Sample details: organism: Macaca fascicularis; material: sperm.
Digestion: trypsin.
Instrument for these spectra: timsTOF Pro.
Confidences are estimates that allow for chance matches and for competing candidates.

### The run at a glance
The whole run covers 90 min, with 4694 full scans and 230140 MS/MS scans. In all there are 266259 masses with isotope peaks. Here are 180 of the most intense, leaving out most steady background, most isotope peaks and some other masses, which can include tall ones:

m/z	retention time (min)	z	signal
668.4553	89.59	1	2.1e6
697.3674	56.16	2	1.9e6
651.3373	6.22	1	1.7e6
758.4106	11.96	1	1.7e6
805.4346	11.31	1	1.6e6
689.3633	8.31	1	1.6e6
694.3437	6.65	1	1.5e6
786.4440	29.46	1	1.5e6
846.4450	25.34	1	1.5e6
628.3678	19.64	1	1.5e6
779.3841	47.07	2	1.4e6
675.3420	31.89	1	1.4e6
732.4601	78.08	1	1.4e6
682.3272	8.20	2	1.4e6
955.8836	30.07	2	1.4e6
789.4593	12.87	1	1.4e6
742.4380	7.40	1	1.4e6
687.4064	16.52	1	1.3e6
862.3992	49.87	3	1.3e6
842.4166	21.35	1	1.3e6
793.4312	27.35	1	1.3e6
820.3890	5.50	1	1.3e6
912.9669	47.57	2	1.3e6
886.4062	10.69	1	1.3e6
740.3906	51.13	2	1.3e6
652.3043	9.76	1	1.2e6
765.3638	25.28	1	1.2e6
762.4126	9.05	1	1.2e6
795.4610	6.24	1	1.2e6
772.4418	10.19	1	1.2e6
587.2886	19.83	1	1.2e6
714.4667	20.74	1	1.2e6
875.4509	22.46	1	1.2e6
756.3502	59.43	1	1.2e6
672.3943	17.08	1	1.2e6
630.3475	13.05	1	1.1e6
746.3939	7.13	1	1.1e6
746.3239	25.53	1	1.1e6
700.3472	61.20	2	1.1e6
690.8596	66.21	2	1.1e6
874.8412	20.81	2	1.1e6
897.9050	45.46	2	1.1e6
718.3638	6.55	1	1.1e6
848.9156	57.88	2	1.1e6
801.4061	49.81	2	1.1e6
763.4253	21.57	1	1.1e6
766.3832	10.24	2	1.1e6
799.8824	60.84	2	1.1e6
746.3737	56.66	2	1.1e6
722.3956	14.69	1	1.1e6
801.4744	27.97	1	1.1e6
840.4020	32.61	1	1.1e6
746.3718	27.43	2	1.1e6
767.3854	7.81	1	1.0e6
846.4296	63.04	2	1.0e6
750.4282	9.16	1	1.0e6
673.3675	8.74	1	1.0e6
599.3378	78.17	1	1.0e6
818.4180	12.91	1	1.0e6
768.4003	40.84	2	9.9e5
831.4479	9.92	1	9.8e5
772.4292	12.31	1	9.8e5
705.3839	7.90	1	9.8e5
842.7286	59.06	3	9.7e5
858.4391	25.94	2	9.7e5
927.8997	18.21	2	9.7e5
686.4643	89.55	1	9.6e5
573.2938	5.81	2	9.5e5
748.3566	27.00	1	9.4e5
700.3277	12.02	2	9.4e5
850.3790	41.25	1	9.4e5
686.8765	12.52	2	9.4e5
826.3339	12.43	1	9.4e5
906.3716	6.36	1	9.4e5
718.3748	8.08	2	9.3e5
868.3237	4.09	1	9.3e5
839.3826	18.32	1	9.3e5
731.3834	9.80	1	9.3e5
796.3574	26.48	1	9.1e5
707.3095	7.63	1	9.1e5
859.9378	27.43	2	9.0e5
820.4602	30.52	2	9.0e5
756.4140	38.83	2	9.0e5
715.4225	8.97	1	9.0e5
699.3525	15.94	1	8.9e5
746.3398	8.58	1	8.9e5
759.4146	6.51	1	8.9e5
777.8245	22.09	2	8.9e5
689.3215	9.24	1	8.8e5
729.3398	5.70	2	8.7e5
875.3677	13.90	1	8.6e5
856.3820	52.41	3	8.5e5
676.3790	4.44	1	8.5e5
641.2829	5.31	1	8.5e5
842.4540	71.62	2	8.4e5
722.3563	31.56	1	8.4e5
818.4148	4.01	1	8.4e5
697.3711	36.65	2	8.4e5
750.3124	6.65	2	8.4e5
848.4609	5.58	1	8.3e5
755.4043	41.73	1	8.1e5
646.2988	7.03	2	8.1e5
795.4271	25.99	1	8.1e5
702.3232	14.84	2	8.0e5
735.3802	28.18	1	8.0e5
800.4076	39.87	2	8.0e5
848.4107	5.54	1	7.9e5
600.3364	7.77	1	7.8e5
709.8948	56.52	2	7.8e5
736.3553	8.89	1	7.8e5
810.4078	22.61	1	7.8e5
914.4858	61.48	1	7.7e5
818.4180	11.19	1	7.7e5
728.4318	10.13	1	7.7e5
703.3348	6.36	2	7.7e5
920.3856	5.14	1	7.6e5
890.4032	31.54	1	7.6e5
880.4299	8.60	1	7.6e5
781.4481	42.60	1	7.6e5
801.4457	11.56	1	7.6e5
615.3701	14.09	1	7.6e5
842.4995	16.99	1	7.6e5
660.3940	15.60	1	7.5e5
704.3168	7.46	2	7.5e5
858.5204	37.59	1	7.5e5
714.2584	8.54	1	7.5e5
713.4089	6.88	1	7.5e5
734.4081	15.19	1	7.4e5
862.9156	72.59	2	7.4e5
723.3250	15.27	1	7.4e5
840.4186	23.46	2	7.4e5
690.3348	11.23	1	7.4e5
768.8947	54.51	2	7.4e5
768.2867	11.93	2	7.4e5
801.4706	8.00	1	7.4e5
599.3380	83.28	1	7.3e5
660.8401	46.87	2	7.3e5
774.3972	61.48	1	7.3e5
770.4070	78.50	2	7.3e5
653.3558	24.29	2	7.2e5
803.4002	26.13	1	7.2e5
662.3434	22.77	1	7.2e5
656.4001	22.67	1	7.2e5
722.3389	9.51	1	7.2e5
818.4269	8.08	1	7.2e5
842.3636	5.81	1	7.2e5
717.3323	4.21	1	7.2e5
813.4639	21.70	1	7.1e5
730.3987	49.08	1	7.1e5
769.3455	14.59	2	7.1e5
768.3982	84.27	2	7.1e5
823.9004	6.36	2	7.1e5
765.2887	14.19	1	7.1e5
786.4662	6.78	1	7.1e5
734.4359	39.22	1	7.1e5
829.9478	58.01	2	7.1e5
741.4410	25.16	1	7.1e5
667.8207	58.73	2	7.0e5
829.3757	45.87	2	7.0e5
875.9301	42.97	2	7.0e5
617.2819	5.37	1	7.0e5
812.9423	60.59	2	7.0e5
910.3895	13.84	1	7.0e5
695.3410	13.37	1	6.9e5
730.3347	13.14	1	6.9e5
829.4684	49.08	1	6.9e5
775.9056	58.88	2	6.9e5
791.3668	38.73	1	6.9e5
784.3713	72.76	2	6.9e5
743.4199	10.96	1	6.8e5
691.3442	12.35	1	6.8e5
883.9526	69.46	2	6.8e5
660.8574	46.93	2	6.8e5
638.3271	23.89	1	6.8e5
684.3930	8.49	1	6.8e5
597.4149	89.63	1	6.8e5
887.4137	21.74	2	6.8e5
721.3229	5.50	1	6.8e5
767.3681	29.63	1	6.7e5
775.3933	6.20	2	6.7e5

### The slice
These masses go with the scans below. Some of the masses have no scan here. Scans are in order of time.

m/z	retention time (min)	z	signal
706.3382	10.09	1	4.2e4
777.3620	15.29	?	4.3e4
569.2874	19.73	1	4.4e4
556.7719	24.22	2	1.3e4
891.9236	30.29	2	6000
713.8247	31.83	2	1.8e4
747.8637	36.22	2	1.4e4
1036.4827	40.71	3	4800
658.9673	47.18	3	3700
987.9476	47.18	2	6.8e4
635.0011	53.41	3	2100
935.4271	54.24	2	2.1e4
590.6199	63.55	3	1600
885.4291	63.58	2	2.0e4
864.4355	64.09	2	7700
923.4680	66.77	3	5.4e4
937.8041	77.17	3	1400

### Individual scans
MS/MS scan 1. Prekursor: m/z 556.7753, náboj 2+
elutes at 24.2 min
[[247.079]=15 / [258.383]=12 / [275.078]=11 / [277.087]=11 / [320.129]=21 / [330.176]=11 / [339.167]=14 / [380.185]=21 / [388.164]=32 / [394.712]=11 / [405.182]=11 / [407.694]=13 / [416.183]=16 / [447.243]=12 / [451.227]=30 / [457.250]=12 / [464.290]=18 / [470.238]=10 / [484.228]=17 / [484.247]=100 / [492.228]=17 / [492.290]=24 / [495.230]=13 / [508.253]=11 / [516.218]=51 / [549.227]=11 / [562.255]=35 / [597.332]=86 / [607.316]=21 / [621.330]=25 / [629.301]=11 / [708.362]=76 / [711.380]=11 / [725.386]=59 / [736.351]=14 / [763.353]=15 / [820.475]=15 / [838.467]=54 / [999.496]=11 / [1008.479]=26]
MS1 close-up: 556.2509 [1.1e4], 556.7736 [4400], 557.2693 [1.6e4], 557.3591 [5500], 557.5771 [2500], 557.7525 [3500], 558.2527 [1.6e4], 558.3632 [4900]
Peak identities: 275.078: b2, 388.164: b3, 451.227: internal LHEA, 484.247: y4, 492.290: internal LQLH, 516.218: b4, 597.332: y5, 629.301: b5, 708.362: y6-NH3, 725.386: y6, 838.467: y7
Best hit: NC[Carbamidomethyl]LQLHEAK
Chance of being right: 98%

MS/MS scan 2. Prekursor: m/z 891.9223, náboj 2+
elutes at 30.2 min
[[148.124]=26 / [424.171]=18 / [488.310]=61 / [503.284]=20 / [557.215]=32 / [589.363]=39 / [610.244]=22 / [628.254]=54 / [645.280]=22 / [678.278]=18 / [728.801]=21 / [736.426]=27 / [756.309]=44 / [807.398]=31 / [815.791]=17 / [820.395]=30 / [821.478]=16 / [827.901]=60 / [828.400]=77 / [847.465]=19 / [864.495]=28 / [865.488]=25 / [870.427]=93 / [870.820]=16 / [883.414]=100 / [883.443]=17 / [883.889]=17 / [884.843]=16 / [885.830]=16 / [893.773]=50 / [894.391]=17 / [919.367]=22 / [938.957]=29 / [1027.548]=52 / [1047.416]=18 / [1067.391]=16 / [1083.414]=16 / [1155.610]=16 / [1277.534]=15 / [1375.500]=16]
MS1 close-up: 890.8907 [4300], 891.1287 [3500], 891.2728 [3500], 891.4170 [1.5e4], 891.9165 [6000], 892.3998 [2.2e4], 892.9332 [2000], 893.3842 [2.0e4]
Peak identities: 424.171: b5-H2O, 488.310: y4, 557.215: b6, 589.363: y5, 610.244: b7-H2O, 628.254: b7, 736.426: y6, 756.309: b8, 827.901: y14++, 828.400: y14++ 13C, 847.465: y7-NH3, 864.495: y7, 883.414: parent-NH3++, 919.367: b9, 1027.548: y8, 1047.416: b10, 1155.610: y9, 1277.534: b12-H2O
Best hit: AGPESDAQYQFTGIK[Carbamyl]K
Chance of being right: 80%
Close rivals: AGPESDAQYQFTGIKK[Carbamyl] (10%)

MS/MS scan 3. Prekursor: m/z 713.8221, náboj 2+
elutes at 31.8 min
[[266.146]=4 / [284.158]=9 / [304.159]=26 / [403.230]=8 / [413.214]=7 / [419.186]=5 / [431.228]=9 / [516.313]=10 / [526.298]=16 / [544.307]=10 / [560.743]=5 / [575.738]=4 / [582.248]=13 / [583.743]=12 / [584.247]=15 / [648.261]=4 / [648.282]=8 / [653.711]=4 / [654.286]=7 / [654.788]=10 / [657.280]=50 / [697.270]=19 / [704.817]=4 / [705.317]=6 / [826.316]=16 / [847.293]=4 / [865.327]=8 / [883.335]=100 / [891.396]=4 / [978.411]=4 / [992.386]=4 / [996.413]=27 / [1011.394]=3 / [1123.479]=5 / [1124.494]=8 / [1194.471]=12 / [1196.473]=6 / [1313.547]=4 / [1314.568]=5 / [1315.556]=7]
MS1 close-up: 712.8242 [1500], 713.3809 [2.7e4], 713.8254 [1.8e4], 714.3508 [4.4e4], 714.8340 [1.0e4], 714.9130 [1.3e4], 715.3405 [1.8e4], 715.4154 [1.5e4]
Peak identities: 266.146: internal T[Dehydrated]SI-H2O, 284.158: internal T[Dehydrated]SI, 304.159: y2, 403.230: a4, 413.214: b4-H2O, 419.186: y3, 431.228: b4, 516.313: a5, 526.298: b5-H2O, 544.307: b5, 582.248: y4, 583.743: y10++, 584.247: y10++ 13C, 648.282: y11-H2O++, 657.280: y11++, 697.270: y5, 704.817: parent-H2O++, 705.317: parent-NH3++, 826.316: y6, 865.327: y7-H2O, 883.335: y7, 978.411: y8-H2O, 996.413: y8, 1123.479: b10, 1313.547: y11
Best hit: IFT[Dehydrated]SIGEDYDER
Chance of being right: 60%
Close rivals: IFTS[Dehydrated]IGEDYDER (30%)

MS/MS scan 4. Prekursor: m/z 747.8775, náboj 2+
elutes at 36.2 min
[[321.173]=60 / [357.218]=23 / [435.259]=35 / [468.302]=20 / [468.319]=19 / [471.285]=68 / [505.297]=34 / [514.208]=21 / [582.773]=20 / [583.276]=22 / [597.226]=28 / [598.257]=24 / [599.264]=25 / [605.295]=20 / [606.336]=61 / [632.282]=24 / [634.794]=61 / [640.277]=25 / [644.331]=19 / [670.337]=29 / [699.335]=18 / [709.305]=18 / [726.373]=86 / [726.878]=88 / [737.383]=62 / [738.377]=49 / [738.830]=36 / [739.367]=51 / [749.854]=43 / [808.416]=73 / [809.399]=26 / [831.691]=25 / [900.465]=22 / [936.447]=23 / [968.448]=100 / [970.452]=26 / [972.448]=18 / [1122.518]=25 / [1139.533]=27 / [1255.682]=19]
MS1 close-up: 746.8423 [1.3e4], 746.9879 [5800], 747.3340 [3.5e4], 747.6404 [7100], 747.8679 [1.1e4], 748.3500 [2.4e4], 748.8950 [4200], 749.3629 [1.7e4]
Peak identities: 321.173: y3, 505.297: y5, 606.336: y6, 634.794: y11++, 737.383: y7, 739.367: parent-NH3++, 808.416: y8, 968.448: y9, 972.448: b8-H2O, 1122.518: y10-NH3, 1139.533: y10
Best hit: LLEK[Carbamyl]C[Carbamidomethyl]AMTALSSK
Chance of being right: 90%

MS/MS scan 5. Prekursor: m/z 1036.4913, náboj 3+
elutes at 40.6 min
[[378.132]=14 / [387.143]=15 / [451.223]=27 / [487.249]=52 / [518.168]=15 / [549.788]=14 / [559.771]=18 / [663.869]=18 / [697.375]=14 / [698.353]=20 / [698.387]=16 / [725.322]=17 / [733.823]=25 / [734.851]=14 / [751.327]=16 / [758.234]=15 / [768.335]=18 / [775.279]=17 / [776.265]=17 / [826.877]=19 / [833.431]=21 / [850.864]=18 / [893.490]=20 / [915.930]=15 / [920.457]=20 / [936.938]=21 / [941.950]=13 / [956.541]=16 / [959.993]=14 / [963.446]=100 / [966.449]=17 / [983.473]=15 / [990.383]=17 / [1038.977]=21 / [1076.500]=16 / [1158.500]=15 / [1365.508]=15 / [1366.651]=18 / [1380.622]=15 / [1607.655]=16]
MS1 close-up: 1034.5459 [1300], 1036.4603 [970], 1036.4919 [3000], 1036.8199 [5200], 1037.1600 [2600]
Peak identities: 487.249: b5, 559.771: y11-NH3++, 697.375: b7, 725.322: y14-NH3++, 733.823: y14++, 826.877: y16++, 833.431: y8, 920.457: y9, 1038.977: y20-H2O++, 1366.651: y26-NH3++
Best hit: TVASQPISTQTLVEGESDEQSSTDQASAIK
Chance of being right: 60%

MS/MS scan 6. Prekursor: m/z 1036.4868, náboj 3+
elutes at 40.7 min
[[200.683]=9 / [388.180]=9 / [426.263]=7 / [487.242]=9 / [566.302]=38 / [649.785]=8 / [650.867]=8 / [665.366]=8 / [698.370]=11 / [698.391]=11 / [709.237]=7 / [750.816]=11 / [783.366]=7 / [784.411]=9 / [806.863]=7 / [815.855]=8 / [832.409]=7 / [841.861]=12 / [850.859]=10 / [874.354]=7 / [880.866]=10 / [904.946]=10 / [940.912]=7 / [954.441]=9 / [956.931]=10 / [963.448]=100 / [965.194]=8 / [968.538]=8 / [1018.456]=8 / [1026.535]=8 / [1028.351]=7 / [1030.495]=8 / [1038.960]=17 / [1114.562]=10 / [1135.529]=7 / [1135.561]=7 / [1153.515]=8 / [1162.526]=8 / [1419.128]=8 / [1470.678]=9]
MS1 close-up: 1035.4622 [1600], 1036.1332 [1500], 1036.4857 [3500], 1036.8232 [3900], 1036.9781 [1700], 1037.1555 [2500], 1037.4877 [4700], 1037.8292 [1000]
Peak identities: 487.242: b5, 784.411: b8, 940.912: y18++, 1114.562: b11, 1153.515: y22-H2O++, 1162.526: y22++
Best hit: TVASQPISTQTLVEGESDEQSSTDQASAIK
Chance of being right: 60%

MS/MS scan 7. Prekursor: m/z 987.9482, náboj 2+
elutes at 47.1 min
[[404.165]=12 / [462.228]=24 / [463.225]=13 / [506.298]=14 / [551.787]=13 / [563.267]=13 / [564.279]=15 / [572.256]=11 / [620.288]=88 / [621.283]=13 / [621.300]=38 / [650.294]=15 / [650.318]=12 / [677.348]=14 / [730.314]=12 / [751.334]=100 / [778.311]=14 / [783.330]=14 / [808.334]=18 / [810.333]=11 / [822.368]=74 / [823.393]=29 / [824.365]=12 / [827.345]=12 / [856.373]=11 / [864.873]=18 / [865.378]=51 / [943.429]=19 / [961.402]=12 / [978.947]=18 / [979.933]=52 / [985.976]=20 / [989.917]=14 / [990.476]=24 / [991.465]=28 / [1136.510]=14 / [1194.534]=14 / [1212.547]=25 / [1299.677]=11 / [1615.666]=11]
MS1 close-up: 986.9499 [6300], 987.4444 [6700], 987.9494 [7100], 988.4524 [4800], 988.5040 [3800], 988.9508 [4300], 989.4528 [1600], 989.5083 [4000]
Peak identities: 462.228: y4, 563.267: y5, 620.288: y6, 751.334: y7, 808.334: y14++, 822.368: y8, 856.373: y15-NH3++, 864.873: y15++, 978.947: parent-H2O++, 990.476: b8, 1136.510: b9-NH3, 1194.534: y11-H2O, 1212.547: y11, 1615.666: y14
Best hit: VFIC[Carbamidomethyl]ENNLYAMGTSAER
Chance of being right: 99%

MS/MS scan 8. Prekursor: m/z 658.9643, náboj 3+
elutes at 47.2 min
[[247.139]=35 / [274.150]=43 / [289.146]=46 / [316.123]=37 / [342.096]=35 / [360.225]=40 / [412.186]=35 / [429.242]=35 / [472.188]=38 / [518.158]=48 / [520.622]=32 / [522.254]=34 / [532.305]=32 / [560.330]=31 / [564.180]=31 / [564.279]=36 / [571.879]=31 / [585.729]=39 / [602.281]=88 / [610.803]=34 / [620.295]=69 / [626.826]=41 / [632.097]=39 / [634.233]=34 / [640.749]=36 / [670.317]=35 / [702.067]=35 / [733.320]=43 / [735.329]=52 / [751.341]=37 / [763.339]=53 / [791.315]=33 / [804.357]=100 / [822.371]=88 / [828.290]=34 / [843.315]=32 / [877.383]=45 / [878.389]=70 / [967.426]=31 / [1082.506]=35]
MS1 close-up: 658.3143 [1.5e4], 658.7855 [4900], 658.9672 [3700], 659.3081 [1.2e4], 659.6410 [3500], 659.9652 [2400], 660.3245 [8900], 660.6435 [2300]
Same neutral mass as scan 7, at another charge and at about the same time. Recurring here: that scan's y6, y7 and y8.
Peak identities: 247.139: b2, 360.225: b3, 602.281: y6-H2O, 620.295: y6, 733.320: y7-H2O, 751.341: y7, 763.339: b6, 804.357: y8-H2O, 822.371: y8, 877.383: b7, 967.426: y9-H2O
Best hit: VFIC[Carbamidomethyl]ENNLYAMGTSAER
Chance of being right: 90%

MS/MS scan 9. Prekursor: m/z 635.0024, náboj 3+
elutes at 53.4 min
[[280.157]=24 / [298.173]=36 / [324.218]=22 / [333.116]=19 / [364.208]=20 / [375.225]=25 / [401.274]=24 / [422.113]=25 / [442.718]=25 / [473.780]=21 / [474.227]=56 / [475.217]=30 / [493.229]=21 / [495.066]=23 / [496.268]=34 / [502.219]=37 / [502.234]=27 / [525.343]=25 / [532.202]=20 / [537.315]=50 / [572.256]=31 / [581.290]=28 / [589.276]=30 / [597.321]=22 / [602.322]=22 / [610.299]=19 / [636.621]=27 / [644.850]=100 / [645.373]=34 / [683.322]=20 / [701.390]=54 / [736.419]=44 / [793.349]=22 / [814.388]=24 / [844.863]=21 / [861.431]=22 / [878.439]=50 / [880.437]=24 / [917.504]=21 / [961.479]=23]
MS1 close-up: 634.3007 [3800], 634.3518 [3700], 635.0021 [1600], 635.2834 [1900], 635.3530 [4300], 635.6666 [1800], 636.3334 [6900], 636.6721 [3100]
Peak identities: 298.173: internal PIS, 496.268: y8++, 502.234: b5, 537.315: y4, 644.850: y11++, 701.390: y12++, 878.439: y7
Best hit: [Glu->pyro-Glu]-EYGGIIPISLPEDHRPK
Chance of being right: 35%

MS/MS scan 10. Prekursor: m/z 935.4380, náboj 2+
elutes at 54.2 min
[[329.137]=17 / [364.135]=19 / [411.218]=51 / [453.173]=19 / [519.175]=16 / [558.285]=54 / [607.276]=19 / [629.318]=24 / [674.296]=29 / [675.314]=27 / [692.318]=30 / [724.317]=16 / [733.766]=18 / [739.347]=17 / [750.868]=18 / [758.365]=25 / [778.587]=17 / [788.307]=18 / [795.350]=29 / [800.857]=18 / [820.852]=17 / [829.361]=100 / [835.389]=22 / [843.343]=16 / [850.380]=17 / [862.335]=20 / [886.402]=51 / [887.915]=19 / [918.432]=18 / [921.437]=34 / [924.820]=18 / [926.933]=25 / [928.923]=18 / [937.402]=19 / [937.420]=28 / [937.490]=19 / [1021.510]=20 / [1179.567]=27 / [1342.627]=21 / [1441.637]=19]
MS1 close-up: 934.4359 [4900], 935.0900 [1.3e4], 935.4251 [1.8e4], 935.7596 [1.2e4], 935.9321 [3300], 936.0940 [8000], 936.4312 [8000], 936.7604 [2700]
Peak identities: 411.218: y3, 558.285: y4, 629.318: y5, 674.296: b7-H2O, 692.318: b7, 758.365: y6, 800.857: y14++, 820.852: y15-NH3++, 829.361: y15++, 850.380: b9, 921.437: y7, 926.933: parent-NH3++, 1441.637: b14-H2O
Best hit: VIGN[Deamidated]GSYGTVYEAFYTK
Chance of being right: 90%

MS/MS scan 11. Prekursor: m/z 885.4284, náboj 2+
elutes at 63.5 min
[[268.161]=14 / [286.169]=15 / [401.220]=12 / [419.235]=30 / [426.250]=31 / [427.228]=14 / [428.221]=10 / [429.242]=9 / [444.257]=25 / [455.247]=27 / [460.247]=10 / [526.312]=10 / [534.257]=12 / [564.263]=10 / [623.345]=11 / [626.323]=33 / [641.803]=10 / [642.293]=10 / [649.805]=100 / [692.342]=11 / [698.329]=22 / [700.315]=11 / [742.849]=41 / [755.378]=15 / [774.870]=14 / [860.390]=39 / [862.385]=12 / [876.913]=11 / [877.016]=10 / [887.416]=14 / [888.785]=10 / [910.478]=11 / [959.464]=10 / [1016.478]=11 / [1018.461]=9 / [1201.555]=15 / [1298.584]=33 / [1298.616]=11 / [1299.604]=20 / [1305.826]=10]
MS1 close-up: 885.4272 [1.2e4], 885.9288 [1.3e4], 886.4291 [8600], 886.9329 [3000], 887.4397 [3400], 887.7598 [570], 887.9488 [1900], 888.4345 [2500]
Peak identities: 268.161: b3-H2O, 286.169: b3, 419.235: y3, 534.257: y4, 564.263: y9-NH3++, 626.323: b6, 649.805: y11++, 742.849: y12++, 860.390: y6, 876.913: parent-NH3++, 910.478: b9, 959.464: y7, 1016.478: y8, 1201.555: y10, 1298.616: y11
Best hit: ALTWPGQGVYYDFPR
Chance of being right: 99%

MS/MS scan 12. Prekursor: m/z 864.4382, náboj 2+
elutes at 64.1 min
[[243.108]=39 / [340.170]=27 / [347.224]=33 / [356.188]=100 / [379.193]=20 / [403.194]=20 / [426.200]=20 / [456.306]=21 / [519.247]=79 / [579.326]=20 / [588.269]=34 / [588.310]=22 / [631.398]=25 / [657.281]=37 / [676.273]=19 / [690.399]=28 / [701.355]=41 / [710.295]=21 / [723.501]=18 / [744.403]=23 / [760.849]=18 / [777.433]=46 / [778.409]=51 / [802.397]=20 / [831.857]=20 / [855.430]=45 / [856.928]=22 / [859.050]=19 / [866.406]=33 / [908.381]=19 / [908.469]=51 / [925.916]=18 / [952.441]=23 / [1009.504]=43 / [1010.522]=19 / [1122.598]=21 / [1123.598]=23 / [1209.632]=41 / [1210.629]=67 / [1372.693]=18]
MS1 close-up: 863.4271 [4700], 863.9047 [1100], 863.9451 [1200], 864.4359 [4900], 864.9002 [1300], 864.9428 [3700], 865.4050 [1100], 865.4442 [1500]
Peak identities: 243.108: b2, 347.224: y3, 356.188: b3, 519.247: b4, 588.269: b5-H2O, 690.399: y6, 701.355: b6-H2O, 777.433: y7, 802.397: b7-H2O, 855.430: parent-H2O++, 908.469: y8, 1009.504: y9, 1122.598: y10, 1123.598: y10 13C, 1209.632: y11, 1372.693: y12
Best hit: NQLYSITMSLTEISK
Chance of being right: 99%

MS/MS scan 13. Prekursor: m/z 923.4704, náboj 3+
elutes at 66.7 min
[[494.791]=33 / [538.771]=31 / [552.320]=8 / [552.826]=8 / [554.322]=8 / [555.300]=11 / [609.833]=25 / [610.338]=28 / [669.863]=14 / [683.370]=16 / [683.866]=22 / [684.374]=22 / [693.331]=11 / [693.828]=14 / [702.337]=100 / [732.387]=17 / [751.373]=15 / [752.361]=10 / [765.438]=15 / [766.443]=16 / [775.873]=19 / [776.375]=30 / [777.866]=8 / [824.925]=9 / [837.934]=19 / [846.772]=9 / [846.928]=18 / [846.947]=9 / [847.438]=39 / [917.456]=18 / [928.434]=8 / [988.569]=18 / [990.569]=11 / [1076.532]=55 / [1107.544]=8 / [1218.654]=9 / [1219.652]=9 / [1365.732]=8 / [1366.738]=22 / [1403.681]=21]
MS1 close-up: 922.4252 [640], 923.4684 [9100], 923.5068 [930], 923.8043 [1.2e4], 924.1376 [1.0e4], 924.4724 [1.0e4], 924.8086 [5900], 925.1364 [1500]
Peak identities: 538.771: y9++, 552.320: b10++, 552.826: b10++ 13C, 555.300: b5, 609.833: b11++, 610.338: b11++ 13C, 683.370: b12++, 683.866: b12++ 13C, 684.374: b12++ 13C2, 693.331: y12-H2O++, 693.828: y12-NH3++, 702.337: y12++, 751.373: y6, 765.438: b7, 775.873: y13++, 776.375: y13++ 13C, 837.934: b15-H2O++, 846.772: y22+++, 846.947: b15++, 917.456: parent-H2O+++, 990.569: b9, 1076.532: y9, 1107.544: y19++, 1218.654: b11, 1219.652: b11 13C, 1365.732: b12, 1403.681: y12
Best hit: TEPVKPIPQLDFPTEPLDC[Carbamidomethyl]LTTTR
Chance of being right: 90%

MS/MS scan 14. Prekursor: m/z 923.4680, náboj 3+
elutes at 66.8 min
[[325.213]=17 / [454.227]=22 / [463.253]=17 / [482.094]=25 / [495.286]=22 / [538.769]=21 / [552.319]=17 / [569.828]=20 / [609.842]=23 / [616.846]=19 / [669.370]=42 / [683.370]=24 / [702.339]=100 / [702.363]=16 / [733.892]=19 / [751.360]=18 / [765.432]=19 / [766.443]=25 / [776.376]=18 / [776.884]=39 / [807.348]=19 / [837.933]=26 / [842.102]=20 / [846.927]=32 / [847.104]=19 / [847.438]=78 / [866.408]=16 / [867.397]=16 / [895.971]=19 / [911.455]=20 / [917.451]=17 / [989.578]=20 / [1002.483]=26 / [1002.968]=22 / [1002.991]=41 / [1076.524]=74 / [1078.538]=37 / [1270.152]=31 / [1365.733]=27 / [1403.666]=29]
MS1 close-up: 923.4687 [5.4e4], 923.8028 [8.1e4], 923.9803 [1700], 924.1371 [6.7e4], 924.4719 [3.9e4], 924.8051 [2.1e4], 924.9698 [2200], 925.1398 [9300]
Same precursor as scan 13 and at about the same time. Shared peaks include that scan's b11++, b12, b12++, y6, y9, y9++, y12 and y12++.
Peak identities: 454.227: internal PQLD, 538.769: y9++, 552.319: b10++, 609.842: b11++, 683.370: b12++, 702.339: y12++, 751.360: y6, 765.432: b7, 837.933: b15-H2O++, 846.927: b15++, 866.408: y7, 917.451: parent-H2O+++, 1002.483: y17++, 1002.991: y17++ 13C, 1076.524: y9, 1365.733: b12, 1403.666: y12
Best hit: TEPVKPIPQLDFPTEPLDC[Carbamidomethyl]LTTTR
Chance of being right: 90%

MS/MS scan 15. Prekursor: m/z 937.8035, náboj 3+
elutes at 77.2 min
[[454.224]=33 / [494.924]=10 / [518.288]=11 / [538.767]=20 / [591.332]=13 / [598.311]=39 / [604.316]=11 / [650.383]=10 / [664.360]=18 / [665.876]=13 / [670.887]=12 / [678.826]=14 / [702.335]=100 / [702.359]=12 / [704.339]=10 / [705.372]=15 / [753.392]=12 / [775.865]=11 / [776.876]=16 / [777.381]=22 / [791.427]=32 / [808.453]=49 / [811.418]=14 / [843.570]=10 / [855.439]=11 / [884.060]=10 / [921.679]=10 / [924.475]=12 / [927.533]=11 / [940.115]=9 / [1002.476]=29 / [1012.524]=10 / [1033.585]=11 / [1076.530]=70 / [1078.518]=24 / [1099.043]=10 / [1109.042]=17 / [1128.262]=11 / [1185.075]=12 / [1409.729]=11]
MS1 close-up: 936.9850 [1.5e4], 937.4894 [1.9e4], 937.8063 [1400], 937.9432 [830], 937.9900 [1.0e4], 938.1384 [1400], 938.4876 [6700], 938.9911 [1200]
Peak identities: 454.224: internal PQLD, 538.767: y9++, 591.332: y5, 598.311: b5, 664.360: internal PIPQLD, 702.335: y12++, 753.392: b13++, 775.865: y13++, 791.427: b7-NH3, 808.453: b7, 1002.476: y17++, 1076.530: y9, 1099.043: y19-NH3++
Best hit: TEPVK[Carbamyl]PIPQLDFPTEPLDC[Carbamidomethyl]LTTTR
Chance of being right: 25%
Close rivals: [Carbamyl]-TEPVKPIPQLDFPTEPLDC[Carbamidomethyl]LTTTR (15%)

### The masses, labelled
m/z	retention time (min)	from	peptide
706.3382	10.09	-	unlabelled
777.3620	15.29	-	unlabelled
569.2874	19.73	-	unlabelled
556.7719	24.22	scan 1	NC[Carbamidomethyl]LQLHEAK
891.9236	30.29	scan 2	AGPESDAQYQFTGIK[Carbamyl]K (site uncertain)
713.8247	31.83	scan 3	IFT[Dehydrated]SIGEDYDER (site uncertain)
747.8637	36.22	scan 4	LLEK[Carbamyl]C[Carbamidomethyl]AMTALSSK
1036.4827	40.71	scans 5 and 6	TVASQPISTQTLVEGESDEQSSTDQASAIK (uncertain)
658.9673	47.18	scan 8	VFIC[Carbamidomethyl]ENNLYAMGTSAER
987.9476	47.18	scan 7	VFIC[Carbamidomethyl]ENNLYAMGTSAER
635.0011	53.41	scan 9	[Glu->pyro-Glu]-EYGGIIPISLPEDHRPK (only a guess)
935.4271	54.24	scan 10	VIGN[Deamidated]GSYGTVYEAFYTK
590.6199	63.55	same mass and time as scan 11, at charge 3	ALTWPGQGVYYDFPR
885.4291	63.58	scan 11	ALTWPGQGVYYDFPR
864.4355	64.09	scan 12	NQLYSITMSLTEISK
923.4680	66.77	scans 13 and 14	TEPVKPIPQLDFPTEPLDC[Carbamidomethyl]LTTTR
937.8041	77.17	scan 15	TEPVK[Carbamyl]PIPQLDFPTEPLDC[Carbamidomethyl]LTTTR (only a guess)